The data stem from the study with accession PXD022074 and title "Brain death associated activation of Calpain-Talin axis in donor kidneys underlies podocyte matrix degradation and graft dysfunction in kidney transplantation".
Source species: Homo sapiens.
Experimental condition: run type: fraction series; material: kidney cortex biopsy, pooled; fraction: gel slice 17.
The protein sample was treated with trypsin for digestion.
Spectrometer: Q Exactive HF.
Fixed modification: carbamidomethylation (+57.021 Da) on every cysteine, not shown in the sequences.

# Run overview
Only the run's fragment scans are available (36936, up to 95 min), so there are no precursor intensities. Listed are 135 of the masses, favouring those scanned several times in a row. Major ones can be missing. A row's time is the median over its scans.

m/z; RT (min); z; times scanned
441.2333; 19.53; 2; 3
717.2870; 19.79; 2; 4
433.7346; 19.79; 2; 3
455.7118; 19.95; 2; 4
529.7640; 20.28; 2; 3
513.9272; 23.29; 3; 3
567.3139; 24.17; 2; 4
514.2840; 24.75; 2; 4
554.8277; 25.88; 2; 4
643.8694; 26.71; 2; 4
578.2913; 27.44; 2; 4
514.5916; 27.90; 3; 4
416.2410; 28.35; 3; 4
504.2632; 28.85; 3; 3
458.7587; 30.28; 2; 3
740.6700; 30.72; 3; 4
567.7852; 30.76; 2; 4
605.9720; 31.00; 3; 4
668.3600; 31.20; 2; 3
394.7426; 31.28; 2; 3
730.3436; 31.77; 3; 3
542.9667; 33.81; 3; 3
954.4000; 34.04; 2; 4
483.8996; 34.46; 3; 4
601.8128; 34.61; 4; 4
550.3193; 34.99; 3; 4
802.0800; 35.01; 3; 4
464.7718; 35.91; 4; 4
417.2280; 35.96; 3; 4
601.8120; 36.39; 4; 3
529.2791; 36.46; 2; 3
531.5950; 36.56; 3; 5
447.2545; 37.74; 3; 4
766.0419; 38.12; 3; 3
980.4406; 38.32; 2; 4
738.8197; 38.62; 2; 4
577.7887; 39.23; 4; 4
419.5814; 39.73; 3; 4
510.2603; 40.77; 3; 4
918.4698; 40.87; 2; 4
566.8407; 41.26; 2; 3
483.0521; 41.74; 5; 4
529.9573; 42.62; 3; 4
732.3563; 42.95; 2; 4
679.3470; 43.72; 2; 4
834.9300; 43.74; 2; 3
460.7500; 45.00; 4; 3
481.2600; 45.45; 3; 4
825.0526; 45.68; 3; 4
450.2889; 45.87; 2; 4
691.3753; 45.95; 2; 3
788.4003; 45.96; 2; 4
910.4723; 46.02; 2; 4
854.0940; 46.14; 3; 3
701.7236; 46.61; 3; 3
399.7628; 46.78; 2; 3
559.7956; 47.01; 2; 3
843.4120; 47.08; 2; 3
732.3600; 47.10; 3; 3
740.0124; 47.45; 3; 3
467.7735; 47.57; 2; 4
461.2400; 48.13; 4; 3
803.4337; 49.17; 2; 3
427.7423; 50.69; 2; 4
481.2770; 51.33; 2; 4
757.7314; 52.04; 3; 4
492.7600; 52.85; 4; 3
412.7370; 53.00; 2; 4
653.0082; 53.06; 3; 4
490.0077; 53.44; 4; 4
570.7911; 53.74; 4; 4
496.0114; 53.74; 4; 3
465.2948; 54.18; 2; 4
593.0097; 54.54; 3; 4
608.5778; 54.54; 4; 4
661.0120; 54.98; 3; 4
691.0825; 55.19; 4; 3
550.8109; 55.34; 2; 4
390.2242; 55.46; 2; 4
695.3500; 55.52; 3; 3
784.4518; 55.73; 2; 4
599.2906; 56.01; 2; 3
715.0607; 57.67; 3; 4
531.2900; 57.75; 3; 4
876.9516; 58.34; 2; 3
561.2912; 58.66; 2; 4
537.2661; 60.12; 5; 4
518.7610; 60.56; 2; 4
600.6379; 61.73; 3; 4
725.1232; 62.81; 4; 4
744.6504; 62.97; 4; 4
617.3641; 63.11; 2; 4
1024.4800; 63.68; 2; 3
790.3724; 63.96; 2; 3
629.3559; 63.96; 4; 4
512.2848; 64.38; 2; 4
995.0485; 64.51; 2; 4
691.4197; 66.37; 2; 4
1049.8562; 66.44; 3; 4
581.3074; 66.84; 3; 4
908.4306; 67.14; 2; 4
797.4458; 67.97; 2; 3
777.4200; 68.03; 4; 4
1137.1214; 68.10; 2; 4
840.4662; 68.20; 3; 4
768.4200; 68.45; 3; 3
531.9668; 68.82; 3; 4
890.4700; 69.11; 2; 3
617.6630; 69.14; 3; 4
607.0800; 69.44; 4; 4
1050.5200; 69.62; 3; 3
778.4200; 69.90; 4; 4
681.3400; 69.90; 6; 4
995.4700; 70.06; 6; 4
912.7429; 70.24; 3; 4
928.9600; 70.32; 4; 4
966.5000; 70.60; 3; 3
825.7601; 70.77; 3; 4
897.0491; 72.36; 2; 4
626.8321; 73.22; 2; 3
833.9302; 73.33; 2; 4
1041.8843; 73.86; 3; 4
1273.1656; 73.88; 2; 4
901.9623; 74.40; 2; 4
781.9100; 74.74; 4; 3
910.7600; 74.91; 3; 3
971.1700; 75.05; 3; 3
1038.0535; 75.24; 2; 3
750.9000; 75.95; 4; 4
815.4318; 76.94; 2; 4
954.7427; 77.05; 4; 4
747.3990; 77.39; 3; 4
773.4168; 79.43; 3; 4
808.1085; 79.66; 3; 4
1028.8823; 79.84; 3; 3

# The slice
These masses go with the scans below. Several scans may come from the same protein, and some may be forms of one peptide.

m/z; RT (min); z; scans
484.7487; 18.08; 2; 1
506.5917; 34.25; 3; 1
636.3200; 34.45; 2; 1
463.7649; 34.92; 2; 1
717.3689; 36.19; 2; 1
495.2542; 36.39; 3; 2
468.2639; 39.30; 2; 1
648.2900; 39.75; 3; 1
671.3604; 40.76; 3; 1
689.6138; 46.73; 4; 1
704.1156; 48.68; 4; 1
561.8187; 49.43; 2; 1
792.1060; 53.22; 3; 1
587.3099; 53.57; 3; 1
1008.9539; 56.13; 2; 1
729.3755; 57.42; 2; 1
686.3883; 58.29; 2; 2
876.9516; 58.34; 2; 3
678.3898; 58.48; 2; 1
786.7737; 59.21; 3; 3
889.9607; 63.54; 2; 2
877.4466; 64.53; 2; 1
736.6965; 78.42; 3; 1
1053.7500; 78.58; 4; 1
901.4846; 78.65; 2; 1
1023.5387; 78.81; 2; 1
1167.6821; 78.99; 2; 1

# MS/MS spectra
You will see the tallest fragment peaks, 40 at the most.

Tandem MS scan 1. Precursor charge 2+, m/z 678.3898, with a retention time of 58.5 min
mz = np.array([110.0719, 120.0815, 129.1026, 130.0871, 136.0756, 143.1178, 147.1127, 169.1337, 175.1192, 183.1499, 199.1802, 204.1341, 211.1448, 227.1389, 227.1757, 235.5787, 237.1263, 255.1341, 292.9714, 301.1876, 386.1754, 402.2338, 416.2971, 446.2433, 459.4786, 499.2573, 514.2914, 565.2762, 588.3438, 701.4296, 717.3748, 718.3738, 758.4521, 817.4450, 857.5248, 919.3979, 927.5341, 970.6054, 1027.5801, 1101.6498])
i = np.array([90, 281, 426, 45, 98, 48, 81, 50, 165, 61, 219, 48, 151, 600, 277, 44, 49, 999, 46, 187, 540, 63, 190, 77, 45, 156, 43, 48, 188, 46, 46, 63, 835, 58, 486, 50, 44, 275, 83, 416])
Labelled peaks:
175.1192: y1
416.2971: y3
588.3438: y5
701.4296: y6
758.4521: y7
857.5248: y8
970.6054: y9
1101.6498: y10
255.1341: b2
386.1754: b3
499.2573: b4
514.2914: y4-17
237.1263: b2-18
227.1389: a2
Candidate: [+26.0157]-EVMLVGIGDKIR
Certainty: 85%
Also possible: n/a
From: ATP synthase F(1) complex subunit gamma, mitochondrial (ATP5F1C, P36542)

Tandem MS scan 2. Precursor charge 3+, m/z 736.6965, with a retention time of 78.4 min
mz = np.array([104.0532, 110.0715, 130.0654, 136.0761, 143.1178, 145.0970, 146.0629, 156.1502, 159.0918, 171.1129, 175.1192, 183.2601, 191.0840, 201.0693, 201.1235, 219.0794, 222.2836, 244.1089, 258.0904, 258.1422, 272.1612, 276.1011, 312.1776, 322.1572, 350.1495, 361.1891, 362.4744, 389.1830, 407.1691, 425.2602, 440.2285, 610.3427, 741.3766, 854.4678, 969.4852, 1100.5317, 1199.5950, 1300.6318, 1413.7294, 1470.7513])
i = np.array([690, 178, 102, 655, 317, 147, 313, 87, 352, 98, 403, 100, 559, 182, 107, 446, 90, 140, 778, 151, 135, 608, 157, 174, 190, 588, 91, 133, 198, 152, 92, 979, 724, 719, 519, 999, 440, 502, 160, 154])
Labelled peaks:
175.1192: y1
312.1776: y2
425.2602: y3
610.3427: y5
741.3766: y6
854.4678: y7
969.4852: y8
1100.5317: y9
1199.5950: y10
1300.6318: y11
1413.7294: y12
1470.7513: y13
219.0794: b2
276.1011: b3
389.1830: b4
201.0693: b2-18
258.0904: b3-18
191.0840: a2
361.1891: a4
143.1178: int(GI-28)
171.1129: int(GI)
201.1235: int(TV)
244.1089: int(WG)
258.1422: int(SGI)
272.1612: int(GLT)
350.1495: int(YW)
407.1691: int(YWG)
104.0532: Imm-M
110.0715: Imm-H
136.0761: Imm-Y
159.0918: Imm-W
Candidate: MSGIYWGLTVMDLMGQLHR
Certainty: 99%
Also possible: n/a
From: Geranylgeranyl transferase type-2 subunit beta (RABGGTB, P53611)

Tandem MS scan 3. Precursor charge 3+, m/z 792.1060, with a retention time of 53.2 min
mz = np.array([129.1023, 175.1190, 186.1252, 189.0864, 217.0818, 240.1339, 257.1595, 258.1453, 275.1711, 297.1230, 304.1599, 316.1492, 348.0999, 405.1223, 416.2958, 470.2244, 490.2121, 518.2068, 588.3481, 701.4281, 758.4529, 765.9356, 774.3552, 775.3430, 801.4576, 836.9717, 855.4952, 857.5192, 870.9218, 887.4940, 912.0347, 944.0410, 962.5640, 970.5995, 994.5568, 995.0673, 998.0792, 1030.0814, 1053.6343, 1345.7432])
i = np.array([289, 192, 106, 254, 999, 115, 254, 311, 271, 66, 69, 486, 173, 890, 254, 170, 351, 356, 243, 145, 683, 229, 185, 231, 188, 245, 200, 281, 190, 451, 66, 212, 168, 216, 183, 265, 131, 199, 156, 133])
Compared with scan 1, the neutral mass is about 1018.53 Da heavier. Shared peaks include that scan's y1, y3, y5, y6, y7, y8 and y9.
Labelled peaks:
175.1190: y1
416.2958: y3
588.3481: y5
701.4281: y6
758.4529: y7
857.5192: y8
970.5995: y9
1345.7432: y12
765.9356: y14(2+)
801.4576: y15(2+)
836.9717: y16(2+)
887.4940: y17(2+)
944.0410: y18(2+)
994.5568: y19(2+)
1030.0814: y20(2+)
217.0818: b2
316.1492: b3
257.1595: y4-18(2+)
1053.6343: y10-64
855.4952: y17-64(2+)
912.0347: y18-64(2+)
962.5640: y19-64(2+)
998.0792: y20-64(2+)
470.2244: b5-18
189.0864: a2
186.1252: int(GK)
240.1339: int(KE-18)
258.1453: int(KE)
995.0673: y19(2+) M+1
Candidate: SEVATLTAAGKEVM[+15.9949]LVGIGDKIR
Certainty: 99%
Also possible: n/a
From: ATP synthase F(1) complex subunit gamma, mitochondrial (ATP5F1C, P36542)

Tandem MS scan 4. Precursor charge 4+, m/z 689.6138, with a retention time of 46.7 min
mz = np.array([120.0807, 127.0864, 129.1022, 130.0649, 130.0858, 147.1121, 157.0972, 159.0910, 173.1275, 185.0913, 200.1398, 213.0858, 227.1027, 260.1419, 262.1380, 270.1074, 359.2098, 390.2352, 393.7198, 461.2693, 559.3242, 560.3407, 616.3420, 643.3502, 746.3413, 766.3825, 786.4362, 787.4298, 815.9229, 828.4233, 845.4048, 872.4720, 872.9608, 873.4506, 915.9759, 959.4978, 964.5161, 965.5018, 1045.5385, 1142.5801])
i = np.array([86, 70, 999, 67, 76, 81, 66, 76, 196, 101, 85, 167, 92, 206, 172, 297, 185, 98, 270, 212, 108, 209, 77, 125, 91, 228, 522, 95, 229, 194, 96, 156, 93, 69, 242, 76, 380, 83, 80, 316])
Labelled peaks:
147.1121: y1
262.1380: y2
390.2352: y3
461.2693: y4
560.3407: y5
786.4362: y7
393.7198: y7(2+)
766.3825: y13(2+)
815.9229: y14(2+)
872.4720: y15(2+)
915.9759: y16(2+)
964.5161: y17(2+)
643.3502: y17(3+)
260.1419: b2
359.2098: b3
559.3242: b5
616.3420: b6
828.4233: b8
129.1022: y1-18
130.0858: y1-17
157.0972: int(VG)
185.0913: int(PS)
200.1398: int(AK)
213.0858: int(PD)
227.1027: int(PE)
270.1074: int(GPD)
Candidate: MKVTVGPDPSLVYRPDVDPEVAKDK
Certainty: 99%
Also possible: n/a
From: Inositol oxygenase (MIOX, Q9UGB7)

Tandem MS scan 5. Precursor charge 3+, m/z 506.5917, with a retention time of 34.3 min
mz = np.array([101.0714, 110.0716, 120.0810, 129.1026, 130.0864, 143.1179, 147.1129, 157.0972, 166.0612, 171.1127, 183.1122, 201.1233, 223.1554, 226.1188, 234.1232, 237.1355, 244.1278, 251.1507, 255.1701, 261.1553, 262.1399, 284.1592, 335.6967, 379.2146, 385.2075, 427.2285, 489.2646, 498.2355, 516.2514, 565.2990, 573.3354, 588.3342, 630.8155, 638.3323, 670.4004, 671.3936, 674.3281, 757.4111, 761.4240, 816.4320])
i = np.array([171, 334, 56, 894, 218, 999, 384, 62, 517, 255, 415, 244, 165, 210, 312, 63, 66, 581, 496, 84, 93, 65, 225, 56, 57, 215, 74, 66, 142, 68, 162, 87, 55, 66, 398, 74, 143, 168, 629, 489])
Labelled peaks:
147.1129: y1
262.1399: y2
489.2646: y4
588.3342: y5
816.4320: y7
630.8155: y11(2+)
674.3281: y12(2+)
171.1127: b2
129.1026: y1-18
130.0864: y1-17
244.1278: y2-18
143.1179: a2
Candidate: GLSSDNKPMVNLDK
Certainty: 95%
Also possible: n/a
From: SAP domain-containing ribonucleoprotein (SARNP, P82979)

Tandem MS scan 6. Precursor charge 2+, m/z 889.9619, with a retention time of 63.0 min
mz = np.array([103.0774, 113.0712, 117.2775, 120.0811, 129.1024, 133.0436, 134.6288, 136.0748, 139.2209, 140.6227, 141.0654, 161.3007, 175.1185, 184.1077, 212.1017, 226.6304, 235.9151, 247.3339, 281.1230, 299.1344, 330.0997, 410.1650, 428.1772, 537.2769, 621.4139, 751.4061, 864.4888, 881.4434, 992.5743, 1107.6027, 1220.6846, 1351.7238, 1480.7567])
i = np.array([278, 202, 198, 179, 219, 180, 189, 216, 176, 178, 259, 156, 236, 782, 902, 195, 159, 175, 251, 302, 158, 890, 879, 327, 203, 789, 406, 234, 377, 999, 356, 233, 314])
Labelled peaks:
175.1185: y1
537.2769: y4
751.4061: y6
864.4888: y7
992.5743: y8
1107.6027: y9
1220.6846: y10
1351.7238: y11
1480.7567: y12
141.0654: b1
212.1017: b2
299.1344: b3
428.1772: b4
281.1230: b3-18
410.1650: b4-18
113.0712: a1
184.1077: a2
881.4434: prec-17(2+)
120.0811: Imm-F
Candidate: [+26.0157]-NASEMIDKLTLTFNR
Certainty: 90%
Also possible: n/a
From: ATP synthase F(1) complex subunit gamma, mitochondrial (ATP5F1C, P36542)

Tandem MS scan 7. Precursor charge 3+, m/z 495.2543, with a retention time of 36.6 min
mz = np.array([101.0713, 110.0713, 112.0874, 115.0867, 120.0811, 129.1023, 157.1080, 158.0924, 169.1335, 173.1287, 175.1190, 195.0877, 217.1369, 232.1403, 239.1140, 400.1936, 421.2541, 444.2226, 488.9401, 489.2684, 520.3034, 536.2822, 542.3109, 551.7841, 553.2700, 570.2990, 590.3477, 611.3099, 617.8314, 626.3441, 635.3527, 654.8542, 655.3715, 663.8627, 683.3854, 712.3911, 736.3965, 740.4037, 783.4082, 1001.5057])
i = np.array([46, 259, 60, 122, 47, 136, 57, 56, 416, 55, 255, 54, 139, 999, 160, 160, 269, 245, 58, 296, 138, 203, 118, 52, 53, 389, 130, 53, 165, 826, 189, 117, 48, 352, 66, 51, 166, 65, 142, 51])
Labelled peaks:
175.1190: y1
421.2541: y3
536.2822: y4
635.3527: y5
736.3965: y6
1001.5057: y8
551.7841: y9(2+)
157.1080: y1-18
158.0924: y1-17
611.3099: y10-18(2+)
217.1369: a2
101.0713: Imm-Q
110.0713: Imm-H
112.0874: Imm-R-17
120.0811: Imm-F
Candidate: LMHTHQTVDFVR
Certainty: 99%
Also possible: n/a
From: Inositol oxygenase (MIOX, Q9UGB7)

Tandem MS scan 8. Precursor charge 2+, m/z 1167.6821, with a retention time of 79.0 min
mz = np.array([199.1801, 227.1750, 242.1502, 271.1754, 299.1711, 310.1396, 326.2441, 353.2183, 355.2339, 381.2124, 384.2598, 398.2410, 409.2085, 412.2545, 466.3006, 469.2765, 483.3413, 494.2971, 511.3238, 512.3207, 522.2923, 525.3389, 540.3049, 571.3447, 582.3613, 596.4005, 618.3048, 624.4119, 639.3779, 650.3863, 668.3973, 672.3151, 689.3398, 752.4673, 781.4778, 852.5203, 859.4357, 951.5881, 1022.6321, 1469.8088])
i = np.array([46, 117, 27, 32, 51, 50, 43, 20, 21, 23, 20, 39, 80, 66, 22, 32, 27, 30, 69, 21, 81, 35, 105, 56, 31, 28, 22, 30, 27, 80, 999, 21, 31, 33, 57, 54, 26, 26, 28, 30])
Labelled peaks:
571.3447: y5
668.3973: y6
781.4778: y7
852.5203: y8
951.5881: y9
1022.6321: y10
1469.8088: y13
227.1750: b2
326.2441: b3
511.3238: b6
624.4119: b7
752.4673: b9
650.3863: y6-18
199.1801: a2
242.1502: int(GIA)
299.1711: int(AGGI)
310.1396: int(PPD)
355.2339: int(IAGI)
409.2085: int(PPDV)
522.2923: int(PPDVL)
Candidate: ILVAGGIAGIFNWAVAIPPDVLK
Certainty: 99%
Also possible: n/a
From: Mitochondrial carnitine/acylcarnitine carrier protein (SLC25A20, O43772)

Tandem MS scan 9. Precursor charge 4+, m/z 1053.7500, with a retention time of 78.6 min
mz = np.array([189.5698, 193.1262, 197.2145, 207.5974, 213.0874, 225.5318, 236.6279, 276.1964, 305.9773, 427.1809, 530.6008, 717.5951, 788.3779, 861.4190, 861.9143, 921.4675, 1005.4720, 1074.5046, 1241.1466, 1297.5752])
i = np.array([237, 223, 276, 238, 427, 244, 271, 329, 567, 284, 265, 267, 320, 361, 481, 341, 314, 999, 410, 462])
Labelled peaks:
921.4675: y8
861.4190: y15(2+)
1074.5046: y19(2+)
1297.5752: y23(2+)
1005.4720: b9
427.1809: int(DPDV)
861.9143: y15(2+) M+1
Candidate: KMTVMEAVDLLDGLVDESDPDVDFPNSFHAFQTAEGIR at M+3
Certainty: 55%
Also possible: n/a
From: Inositol oxygenase (MIOX, Q9UGB7), if the peptide is right

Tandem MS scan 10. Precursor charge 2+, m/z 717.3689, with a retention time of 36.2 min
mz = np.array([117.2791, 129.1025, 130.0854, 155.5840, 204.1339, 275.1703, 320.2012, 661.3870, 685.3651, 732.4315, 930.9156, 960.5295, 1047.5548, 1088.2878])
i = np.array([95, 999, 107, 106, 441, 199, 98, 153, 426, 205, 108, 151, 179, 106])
Labelled peaks:
204.1339: y2
275.1703: y3
661.3870: y7
732.4315: y8
960.5295: y10
1047.5548: y11
129.1025: y1-18
130.0854: y1-17
685.3651: prec-64(2+)
Candidate: [-17.0265]-QM[+15.9949]KSEVATLTAAGK
Certainty: 90%
Also possible: n/a
From: ATP synthase F(1) complex subunit gamma, mitochondrial (ATP5F1C, P36542)

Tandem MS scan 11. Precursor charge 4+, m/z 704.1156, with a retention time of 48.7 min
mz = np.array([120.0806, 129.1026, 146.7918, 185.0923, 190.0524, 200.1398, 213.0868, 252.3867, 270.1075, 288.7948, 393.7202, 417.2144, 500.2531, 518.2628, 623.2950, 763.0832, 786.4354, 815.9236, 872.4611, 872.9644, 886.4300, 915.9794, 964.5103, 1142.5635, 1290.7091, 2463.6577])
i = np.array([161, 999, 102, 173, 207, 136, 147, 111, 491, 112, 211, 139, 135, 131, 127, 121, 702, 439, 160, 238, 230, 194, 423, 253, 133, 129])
Against scan 4, the neutral mass is about 58.01 Da heavier. Recurring here: scan 4's y7, y7(2+), y14(2+), y15(2+), y16(2+) and y17(2+). Moved by the same mass: that scan's b3 to 417.2144, b8 to 886.4300.
Labelled peaks:
786.4354: y7
393.7202: y7(2+)
815.9236: y14(2+)
872.4611: y15(2+)
915.9794: y16(2+)
964.5103: y17(2+)
190.0524: b1
417.2144: b3
518.2628: b4
886.4300: b8
129.1026: y1-18
500.2531: b4-18
185.0923: int(PS)
200.1398: int(AK)
213.0868: int(PD)
270.1075: int(GPD)
872.9644: y15(2+) M+1
Candidate: [+42.0106]-M[+15.9949]KVTVGPDPSLVYRPDVDPEVAKDK
Certainty: 90%
Also possible: n/a
From: Inositol oxygenase (MIOX, Q9UGB7)

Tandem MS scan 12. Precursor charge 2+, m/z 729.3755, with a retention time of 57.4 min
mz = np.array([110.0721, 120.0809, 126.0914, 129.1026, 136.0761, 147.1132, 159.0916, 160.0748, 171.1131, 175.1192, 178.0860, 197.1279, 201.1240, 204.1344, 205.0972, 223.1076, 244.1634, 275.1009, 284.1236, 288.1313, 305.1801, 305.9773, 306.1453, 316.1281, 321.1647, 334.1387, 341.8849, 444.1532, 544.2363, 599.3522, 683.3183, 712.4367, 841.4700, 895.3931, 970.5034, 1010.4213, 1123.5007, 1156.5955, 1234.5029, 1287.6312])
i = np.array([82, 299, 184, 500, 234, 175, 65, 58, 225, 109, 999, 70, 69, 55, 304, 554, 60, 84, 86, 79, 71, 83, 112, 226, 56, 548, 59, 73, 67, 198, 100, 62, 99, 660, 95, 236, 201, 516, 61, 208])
Labelled peaks: none made
Candidate: unidentified

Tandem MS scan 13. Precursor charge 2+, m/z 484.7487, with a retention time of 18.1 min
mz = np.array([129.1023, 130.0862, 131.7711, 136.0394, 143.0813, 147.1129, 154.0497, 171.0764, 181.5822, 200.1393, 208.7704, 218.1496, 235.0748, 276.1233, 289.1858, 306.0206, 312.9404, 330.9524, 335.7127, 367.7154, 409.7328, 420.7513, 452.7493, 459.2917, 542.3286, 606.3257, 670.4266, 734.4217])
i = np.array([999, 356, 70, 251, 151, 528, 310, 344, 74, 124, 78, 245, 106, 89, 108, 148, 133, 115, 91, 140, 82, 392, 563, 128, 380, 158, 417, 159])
Labelled peaks:
147.1129: y1
218.1496: y2
289.1858: y3
459.2917: y5
606.3257: y6
734.4217: y7
367.7154: y7(2+)
235.0748: b2
129.1023: y1-18
130.0862: y1-17
200.1393: y2-18
542.3286: y6-64
670.4266: y7-64
335.7127: y7-64(2+)
171.0764: b2-64
452.7493: prec-64(2+)
Candidate: SM[+15.9949]KM[+15.9949]VAAAK
Certainty: 99%
Also possible: n/a
From: ATP synthase F(1) complex subunit gamma, mitochondrial (ATP5F1C, P36542)

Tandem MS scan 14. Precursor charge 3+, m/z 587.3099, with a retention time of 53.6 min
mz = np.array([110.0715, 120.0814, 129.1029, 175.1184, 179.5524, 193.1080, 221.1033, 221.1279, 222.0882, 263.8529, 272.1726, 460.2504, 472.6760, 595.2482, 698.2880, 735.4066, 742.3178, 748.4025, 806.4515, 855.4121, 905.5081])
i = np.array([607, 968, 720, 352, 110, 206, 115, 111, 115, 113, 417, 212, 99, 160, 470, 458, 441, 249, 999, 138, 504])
Labelled peaks:
175.1184: y1
460.2504: y4
735.4066: y6
806.4515: y7
905.5081: y8
748.4025: y13(2+)
595.2482: b5
742.3178: b6
855.4121: b7
110.0715: Imm-H
120.0814: Imm-F
Candidate: [+26.0157]-THSDQFLVAFKEVGR
Certainty: 90%
Also possible: n/a
From: ATP synthase F(1) complex subunit gamma, mitochondrial (ATP5F1C, P36542)

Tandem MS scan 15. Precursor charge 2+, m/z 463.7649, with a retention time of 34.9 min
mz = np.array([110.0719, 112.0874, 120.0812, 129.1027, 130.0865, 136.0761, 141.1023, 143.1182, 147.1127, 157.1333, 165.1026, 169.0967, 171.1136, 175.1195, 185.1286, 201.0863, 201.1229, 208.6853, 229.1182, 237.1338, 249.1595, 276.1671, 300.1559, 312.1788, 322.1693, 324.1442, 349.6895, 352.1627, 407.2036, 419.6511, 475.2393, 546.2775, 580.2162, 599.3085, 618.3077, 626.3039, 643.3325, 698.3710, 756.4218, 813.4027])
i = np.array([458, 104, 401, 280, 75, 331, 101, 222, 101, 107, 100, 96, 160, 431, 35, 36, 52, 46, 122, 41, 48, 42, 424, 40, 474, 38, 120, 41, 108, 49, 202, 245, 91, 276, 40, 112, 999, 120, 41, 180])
Labelled peaks:
175.1195: y1
312.1788: y2
475.2393: y3
546.2775: y4
643.3325: y5
322.1693: y5(2+)
756.4218: y6
171.1136: b2
626.3039: y5-17
143.1182: a2
141.1023: int(PA-28)
169.0967: int(PA)
110.0719: Imm-H
112.0874: Imm-R-17
136.0761: Imm-Y
Candidate: GLIPAYHR
Certainty: 99%
Also possible: n/a
From: Nicotinamide/nicotinic acid mononucleotide adenylyltransferase 1 (NMNAT1, Q9HAN9)

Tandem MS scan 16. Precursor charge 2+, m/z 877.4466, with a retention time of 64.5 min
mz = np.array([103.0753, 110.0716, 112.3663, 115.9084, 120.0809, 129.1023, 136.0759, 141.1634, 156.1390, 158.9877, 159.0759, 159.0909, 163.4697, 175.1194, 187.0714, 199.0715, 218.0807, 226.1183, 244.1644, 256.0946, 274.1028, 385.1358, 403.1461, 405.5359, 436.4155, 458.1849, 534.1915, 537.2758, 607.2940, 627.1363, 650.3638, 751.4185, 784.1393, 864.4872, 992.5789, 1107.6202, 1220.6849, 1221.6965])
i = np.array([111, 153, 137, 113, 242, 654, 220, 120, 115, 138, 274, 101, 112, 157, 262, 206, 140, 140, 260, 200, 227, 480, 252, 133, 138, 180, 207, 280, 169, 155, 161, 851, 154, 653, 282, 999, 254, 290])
Compared with scan 6, this peptide measures about 25.03 Da lighter. Shared peaks include that scan's y1, y4, y6, y7, y8, y9 and y10. Moved by the same mass: scan 6's b2 to 187.0714, b3 to 274.1028, b4 to 403.1461.
Labelled peaks:
175.1194: y1
537.2758: y4
650.3638: y5
751.4185: y6
864.4872: y7
992.5789: y8
1107.6202: y9
1220.6849: y10
187.0714: b2
274.1028: b3
403.1461: b4
534.1915: b5
256.0946: b3-18
385.1358: b4-18
159.0759: a2
120.0809: Imm-F
1221.6965: y10 M+1
Candidate: N[+0.9840]ASEMIDKLTLTFNR
Certainty: 98%
Also possible: n/a
From: ATP synthase F(1) complex subunit gamma, mitochondrial (ATP5F1C, P36542)

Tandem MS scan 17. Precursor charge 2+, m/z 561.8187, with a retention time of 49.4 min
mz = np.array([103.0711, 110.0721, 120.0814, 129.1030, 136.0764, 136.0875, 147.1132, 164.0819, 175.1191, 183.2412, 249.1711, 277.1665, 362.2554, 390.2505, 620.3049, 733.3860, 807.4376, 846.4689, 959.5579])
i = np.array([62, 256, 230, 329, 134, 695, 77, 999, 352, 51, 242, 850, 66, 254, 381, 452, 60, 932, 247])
Labelled peaks:
175.1191: y1
620.3049: y6
733.3860: y7
846.4689: y8
959.5579: y9
164.0819: b1
277.1665: b2
390.2505: b3
136.0875: a1
249.1711: a2
362.2554: a3
110.0721: Imm-H
Candidate: [+26.0157]-HLLIGVSSDR
Certainty: 90%
Also possible: n/a
From: ATP synthase F(1) complex subunit gamma, mitochondrial (ATP5F1C, P36542)

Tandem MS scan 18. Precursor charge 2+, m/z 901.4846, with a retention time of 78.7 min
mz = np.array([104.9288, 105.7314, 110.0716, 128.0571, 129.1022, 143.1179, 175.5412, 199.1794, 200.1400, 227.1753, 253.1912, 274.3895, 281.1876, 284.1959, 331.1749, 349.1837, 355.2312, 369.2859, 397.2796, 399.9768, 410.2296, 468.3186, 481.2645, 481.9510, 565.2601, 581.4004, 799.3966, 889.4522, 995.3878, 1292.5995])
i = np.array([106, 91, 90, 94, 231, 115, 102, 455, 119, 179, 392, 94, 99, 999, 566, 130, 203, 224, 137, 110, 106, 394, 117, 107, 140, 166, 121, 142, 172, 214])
Labelled peaks:
349.1837: y2
565.2601: y4
995.3878: y8
1292.5995: y11
227.1753: b2
284.1959: b3
397.2796: b4
581.4004: b6
129.1022: y1-18
331.1749: y2-18
199.1794: a2
369.2859: a4
355.2312: int(GILA)
Candidate: ILGILALIDEGETDW[+15.9949]K
Certainty: 75%
Also possible: n/a
From: Inorganic pyrophosphatase 2, mitochondrial (PPA2, Q9H2U2), if the peptide is right

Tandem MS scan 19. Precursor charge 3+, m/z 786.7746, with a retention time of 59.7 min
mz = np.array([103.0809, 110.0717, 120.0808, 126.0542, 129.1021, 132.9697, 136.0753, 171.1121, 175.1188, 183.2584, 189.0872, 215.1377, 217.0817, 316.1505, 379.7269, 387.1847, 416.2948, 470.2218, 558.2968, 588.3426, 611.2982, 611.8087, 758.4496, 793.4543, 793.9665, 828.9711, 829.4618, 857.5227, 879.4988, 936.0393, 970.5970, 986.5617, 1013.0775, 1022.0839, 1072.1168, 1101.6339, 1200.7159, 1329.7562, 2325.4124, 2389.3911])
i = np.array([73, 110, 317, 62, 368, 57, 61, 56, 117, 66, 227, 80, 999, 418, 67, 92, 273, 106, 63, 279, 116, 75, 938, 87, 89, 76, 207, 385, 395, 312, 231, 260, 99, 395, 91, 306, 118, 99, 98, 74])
Compared with scan 3, the neutral mass is about 15.99 Da lighter. Shared peaks include that scan's b2, b3, y1, y3, y5, y7, y8 and y9. Shifted by that mass, divided by the ion's charge: scan 3's y12 to 1329.7562, y15(2+) to 793.4543, y16(2+) to 828.9711, y17(2+) to 879.4988, y18(2+) to 936.0393.
Labelled peaks:
175.1188: y1
416.2948: y3
588.3426: y5
758.4496: y7
379.7269: y7(2+)
857.5227: y8
970.5970: y9
1101.6339: y10
1200.7159: y11
1329.7562: y12
793.4543: y15(2+)
828.9711: y16(2+)
879.4988: y17(2+)
936.0393: y18(2+)
986.5617: y19(2+)
1022.0839: y20(2+)
217.0817: b2
316.1505: b3
387.1847: b4
1013.0775: y20-18(2+)
470.2218: b5-18
189.0872: a2
171.1121: int(VA)
215.1377: int(TL)
Candidate: SEVATLTAAGKEVMLVGIGDKIR
Certainty: 99%
Also possible: n/a
From: ATP synthase F(1) complex subunit gamma, mitochondrial (ATP5F1C, P36542)

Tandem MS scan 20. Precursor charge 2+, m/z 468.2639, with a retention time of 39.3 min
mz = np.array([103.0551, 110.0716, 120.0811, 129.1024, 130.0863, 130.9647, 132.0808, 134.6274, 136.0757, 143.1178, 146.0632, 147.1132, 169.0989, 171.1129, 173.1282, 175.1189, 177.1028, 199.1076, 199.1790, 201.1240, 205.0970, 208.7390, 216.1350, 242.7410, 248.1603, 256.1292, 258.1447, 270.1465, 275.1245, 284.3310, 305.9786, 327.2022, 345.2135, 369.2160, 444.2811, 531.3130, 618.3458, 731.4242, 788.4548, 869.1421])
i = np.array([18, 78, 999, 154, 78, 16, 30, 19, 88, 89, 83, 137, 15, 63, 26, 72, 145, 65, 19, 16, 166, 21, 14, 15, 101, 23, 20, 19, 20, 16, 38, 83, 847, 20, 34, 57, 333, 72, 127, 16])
Labelled peaks:
147.1132: y1
248.1603: y2
345.2135: y3
444.2811: y4
531.3130: y5
618.3458: y6
731.4242: y7
788.4548: y8
205.0970: b2
129.1024: y1-18
130.0863: y1-17
327.2022: y3-18
177.1028: a2
143.1178: int(GI-28)
171.1129: int(GI)
173.1282: int(IS-28)
199.1076: int(PT)
201.1240: int(IS)
258.1447: int(GIS)
120.0811: Imm-F
Candidate: FGISSVPTK
Certainty: 99%
Also possible: n/a
From: SAP domain-containing ribonucleoprotein (SARNP, P82979)

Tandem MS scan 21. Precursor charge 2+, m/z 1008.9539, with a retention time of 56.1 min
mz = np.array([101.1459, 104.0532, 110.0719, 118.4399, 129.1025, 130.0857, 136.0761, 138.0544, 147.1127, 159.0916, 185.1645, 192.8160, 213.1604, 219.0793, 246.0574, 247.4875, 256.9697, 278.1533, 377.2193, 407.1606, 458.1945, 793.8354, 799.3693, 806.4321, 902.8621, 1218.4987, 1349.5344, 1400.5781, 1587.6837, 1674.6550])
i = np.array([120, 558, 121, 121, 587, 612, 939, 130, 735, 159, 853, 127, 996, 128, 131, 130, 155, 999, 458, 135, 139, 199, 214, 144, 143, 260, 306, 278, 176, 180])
Labelled peaks:
147.1127: y1
278.1533: y2
377.2193: y3
799.3693: y6
1400.5781: y11
793.8354: y12(2+)
902.8621: y14(2+)
213.1604: b2
1218.4987: b10
1349.5344: b11
129.1025: y1-18
130.0857: y1-17
185.1645: a2
219.0793: int(MS)
104.0532: Imm-M
110.0719: Imm-H
136.0761: Imm-Y
159.0916: Imm-W
Candidate: VLMSWGHDEYMYQVMK
Certainty: 90%
Also possible: n/a
From: Inositol oxygenase (MIOX, Q9UGB7)

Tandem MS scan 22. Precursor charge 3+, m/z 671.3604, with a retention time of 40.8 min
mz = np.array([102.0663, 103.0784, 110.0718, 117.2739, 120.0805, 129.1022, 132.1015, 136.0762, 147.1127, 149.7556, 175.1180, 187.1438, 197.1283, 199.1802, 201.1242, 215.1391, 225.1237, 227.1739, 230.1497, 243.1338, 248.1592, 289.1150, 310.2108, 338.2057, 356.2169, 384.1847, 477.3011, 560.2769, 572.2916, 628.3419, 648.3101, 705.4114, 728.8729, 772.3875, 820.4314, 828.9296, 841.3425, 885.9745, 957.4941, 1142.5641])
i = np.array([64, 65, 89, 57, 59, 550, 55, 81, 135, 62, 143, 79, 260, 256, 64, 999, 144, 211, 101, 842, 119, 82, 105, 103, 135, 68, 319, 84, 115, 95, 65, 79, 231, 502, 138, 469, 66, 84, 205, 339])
Labelled peaks:
147.1127: y1
248.1592: y2
477.3011: y4
705.4114: y6
820.4314: y7
957.4941: y8
1142.5641: y10
628.3419: y11(2+)
728.8729: y13(2+)
772.3875: y14(2+)
828.9296: y15(2+)
243.1338: b2
356.2169: b3
129.1022: y1-18
230.1497: y2-18
225.1237: b2-18
338.2057: b3-18
215.1391: a2
199.1802: int(LI-28)
201.1242: int(LS)
227.1739: int(LI)
289.1150: int(SSN)
110.0718: Imm-H
Candidate: ELILSSNIGQHDLDTKTK
Certainty: 99%
Also possible: n/a
From: Translation initiation factor IF-3, mitochondrial (MTIF3, Q9H2K0)

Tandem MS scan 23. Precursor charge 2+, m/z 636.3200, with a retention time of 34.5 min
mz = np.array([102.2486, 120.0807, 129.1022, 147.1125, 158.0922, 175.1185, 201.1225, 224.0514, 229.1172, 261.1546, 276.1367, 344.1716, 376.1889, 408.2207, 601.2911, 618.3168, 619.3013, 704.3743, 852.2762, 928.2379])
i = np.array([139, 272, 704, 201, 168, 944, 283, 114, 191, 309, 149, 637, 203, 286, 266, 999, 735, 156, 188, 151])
Labelled peaks: none made
Candidate: no reliable match

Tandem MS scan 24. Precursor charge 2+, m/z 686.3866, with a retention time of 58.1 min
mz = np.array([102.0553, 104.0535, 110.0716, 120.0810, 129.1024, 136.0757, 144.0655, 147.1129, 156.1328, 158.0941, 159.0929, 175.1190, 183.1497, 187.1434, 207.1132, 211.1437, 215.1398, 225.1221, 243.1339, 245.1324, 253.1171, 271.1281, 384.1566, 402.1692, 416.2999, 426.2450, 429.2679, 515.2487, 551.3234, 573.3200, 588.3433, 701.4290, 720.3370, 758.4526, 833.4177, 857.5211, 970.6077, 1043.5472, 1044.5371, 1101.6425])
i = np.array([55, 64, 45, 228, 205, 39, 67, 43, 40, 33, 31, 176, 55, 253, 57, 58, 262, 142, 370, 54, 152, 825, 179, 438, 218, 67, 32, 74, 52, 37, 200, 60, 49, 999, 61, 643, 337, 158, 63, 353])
Compared with scan 1, the neutral mass is about 15.99 Da heavier. Recurring here: that scan's y1, y3, y5, y6, y7, y8, y9 and y10. Moved by the same mass: scan 1's b2 to 271.1281, b3 to 402.1692, b4 to 515.2487.
Labelled peaks:
175.1190: y1
416.2999: y3
588.3433: y5
701.4290: y6
758.4526: y7
857.5211: y8
429.2679: y8(2+)
970.6077: y9
1101.6425: y10
551.3234: y10(2+)
271.1281: b2
402.1692: b3
515.2487: b4
158.0941: y1-17
253.1171: b2-18
384.1566: b3-18
144.0655: a1
243.1339: a2
245.1324: int(ML)
102.0553: Imm-E
104.0535: Imm-M
Candidate: [+42.0106]-EVMLVGIGDKIR
Certainty: 70%
Also possible: n/a
From: ATP synthase F(1) complex subunit gamma, mitochondrial (ATP5F1C, P36542), if the peptide is right

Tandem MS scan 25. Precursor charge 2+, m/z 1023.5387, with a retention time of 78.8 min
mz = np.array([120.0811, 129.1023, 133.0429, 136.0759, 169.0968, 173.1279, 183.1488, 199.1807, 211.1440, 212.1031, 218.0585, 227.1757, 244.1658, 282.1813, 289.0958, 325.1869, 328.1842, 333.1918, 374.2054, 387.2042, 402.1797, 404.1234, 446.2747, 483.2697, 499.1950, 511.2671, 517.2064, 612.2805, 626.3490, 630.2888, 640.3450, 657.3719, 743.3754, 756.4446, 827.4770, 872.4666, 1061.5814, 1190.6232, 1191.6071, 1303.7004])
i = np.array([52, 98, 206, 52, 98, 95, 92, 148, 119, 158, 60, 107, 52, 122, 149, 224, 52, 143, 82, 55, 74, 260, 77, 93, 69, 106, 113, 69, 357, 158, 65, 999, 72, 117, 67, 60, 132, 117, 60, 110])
Labelled peaks:
333.1918: y2
446.2747: y3
657.3719: y5
756.4446: y6
827.4770: y7
1061.5814: y9
1190.6232: y10
1303.7004: y11
227.1757: b2
387.2042: b3
630.2888: b6
743.3754: b7
129.1023: y1-18
640.3450: y5-17
612.2805: b6-18
199.1807: a2
212.1031: int(PN)
218.0585: int(CG)
289.0958: int(CGA)
325.1869: int(PNL)
402.1797: int(LCGA)
404.1234: int(CGAD)
511.2671: int(PNLW)
120.0811: Imm-F
133.0429: Imm-C(cam)
Candidate: LLCGADLLESFAVPNLWK
Certainty: 99%
Also possible: n/a
From: Nicotinamide/nicotinic acid mononucleotide adenylyltransferase 1 (NMNAT1, Q9HAN9)

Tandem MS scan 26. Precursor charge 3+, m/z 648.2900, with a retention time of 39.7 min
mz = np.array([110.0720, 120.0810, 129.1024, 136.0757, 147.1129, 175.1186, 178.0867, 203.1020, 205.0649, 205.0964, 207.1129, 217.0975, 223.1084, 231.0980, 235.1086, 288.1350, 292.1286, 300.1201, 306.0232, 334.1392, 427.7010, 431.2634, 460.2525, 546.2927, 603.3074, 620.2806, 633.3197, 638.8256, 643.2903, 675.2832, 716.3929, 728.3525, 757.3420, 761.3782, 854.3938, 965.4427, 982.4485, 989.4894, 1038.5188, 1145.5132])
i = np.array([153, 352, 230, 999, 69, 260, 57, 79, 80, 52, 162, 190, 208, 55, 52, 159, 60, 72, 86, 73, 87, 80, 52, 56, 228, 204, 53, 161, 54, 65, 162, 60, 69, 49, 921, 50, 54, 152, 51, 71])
Labelled peaks:
175.1186: y1
460.2525: y4
620.2806: y5
757.3420: y6
854.3938: y7
427.7010: y7(2+)
982.4485: y8
1145.5132: y9
675.2832: y11(2+)
643.2903: y11-64(2+)
334.1392: b3-18
223.1084: a2
203.1020: int(TE-28)
205.0649: int(GM[+15.9949])
231.0980: int(TE)
292.1286: int(YQ)
110.0720: Imm-H
136.0757: Imm-Y
Candidate: YSTELGM[+15.9949]YQPHCGLDR
Certainty: 90%
Also possible: n/a
From: Inositol oxygenase (MIOX, Q9UGB7)

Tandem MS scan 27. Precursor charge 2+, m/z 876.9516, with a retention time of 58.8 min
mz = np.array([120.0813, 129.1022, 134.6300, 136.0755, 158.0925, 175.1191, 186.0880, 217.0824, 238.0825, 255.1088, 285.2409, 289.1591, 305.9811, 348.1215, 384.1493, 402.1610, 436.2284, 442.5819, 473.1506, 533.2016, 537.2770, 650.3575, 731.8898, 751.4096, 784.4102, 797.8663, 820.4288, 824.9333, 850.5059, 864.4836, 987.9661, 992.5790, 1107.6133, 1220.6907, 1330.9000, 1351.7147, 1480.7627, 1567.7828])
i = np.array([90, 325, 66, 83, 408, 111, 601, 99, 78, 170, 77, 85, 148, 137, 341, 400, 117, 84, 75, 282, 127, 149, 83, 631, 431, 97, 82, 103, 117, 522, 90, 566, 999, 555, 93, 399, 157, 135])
Against scan 16, the neutral mass is about 0.99 Da lighter. The peaks in common include scan 16's y1, y4, y5, y6, y7, y8, y9 and y10. Moved by the same mass: scan 16's b2 to 186.0880, b4 to 402.1610, b5 to 533.2016.
Labelled peaks:
175.1191: y1
289.1591: y2
436.2284: y3
537.2770: y4
650.3575: y5
751.4096: y6
864.4836: y7
992.5790: y8
1107.6133: y9
1220.6907: y10
1351.7147: y11
1480.7627: y12
784.4102: y13(2+)
186.0880: b2
402.1610: b4
533.2016: b5
731.8898: y12-18(2+)
255.1088: b3-18
384.1493: b4-18
158.0925: a2
217.0824: int(SE)
348.1215: int(SEM)
120.0813: Imm-F
Candidate: NASEMIDKLTLTFNR
Certainty: 99%
Also possible: n/a
From: ATP synthase F(1) complex subunit gamma, mitochondrial (ATP5F1C, P36542)

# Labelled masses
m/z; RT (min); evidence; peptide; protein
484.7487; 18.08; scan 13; SM[+15.9949]KM[+15.9949]VAAAK; ATP5F1C
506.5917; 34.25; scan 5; GLSSDNKPMVNLDK; SARNP
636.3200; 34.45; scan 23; unlabelled; -
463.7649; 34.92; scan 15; GLIPAYHR; NMNAT1
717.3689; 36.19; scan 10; [-17.0265]-QM[+15.9949]KSEVATLTAAGK; ATP5F1C
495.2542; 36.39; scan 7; LMHTHQTVDFVR; MIOX
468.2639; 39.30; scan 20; FGISSVPTK; SARNP
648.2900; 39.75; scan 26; YSTELGM[+15.9949]YQPHCGLDR; MIOX
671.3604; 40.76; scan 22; ELILSSNIGQHDLDTKTK; MTIF3
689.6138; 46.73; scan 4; MKVTVGPDPSLVYRPDVDPEVAKDK; MIOX
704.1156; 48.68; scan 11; [+42.0106]-M[+15.9949]KVTVGPDPSLVYRPDVDPEVAKDK; MIOX
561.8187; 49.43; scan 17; [+26.0157]-HLLIGVSSDR; ATP5F1C
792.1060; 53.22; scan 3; SEVATLTAAGKEVM[+15.9949]LVGIGDKIR; ATP5F1C
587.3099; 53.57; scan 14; [+26.0157]-THSDQFLVAFKEVGR; ATP5F1C
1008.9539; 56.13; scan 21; VLMSWGHDEYMYQVMK; MIOX
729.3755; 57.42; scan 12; unlabelled; -
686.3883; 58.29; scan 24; [+42.0106]-EVMLVGIGDKIR (uncertain); ATP5F1C, if the peptide is right
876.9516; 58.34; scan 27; NASEMIDKLTLTFNR; ATP5F1C
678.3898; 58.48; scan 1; [+26.0157]-EVMLVGIGDKIR; ATP5F1C
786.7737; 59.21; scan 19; SEVATLTAAGKEVMLVGIGDKIR; ATP5F1C
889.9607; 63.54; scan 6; [+26.0157]-NASEMIDKLTLTFNR; ATP5F1C
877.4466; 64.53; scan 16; N[+0.9840]ASEMIDKLTLTFNR; ATP5F1C
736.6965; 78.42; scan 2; MSGIYWGLTVMDLMGQLHR; RABGGTB
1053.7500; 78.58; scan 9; KMTVMEAVDLLDGLVDESDPDVDFPNSFHAFQTAEGIR at M+3 (uncertain); MIOX, if the peptide is right
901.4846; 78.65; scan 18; ILGILALIDEGETDW[+15.9949]K (uncertain); PPA2, if the peptide is right
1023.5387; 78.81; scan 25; LLCGADLLESFAVPNLWK; NMNAT1
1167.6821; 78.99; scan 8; ILVAGGIAGIFNWAVAIPPDVLK; SLC25A20

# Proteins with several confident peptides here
- Scans 1, 3, 6, 10, 13, 14, 16, 17, 19 and 27: 7 peptides of ATP synthase F(1) complex subunit gamma, mitochondrial (ATP5F1C, P36542). These scans cover residues 47-55, 91-100, 113-138, 144-158 and 263-277 of its 298 residues. Scan 24 may belong here too.
- Scans 4, 7, 11, 21 and 26: 4 peptides of Inositol oxygenase (MIOX, Q9UGB7). These scans cover residues 1-25, 46-57 and 172-203 of its 285 residues. Scan 9 may belong here too.
- Scans 5 and 20: 2 peptides of SAP domain-containing ribonucleoprotein (SARNP, P82979). These scans cover residues 127-149 of its 210 residues.
- Scans 15 and 25: 2 peptides of Nicotinamide/nicotinic acid mononucleotide adenylyltransferase 1 (NMNAT1, Q9HAN9). These scans cover residues 59-66 and 153-170 of its 279 residues.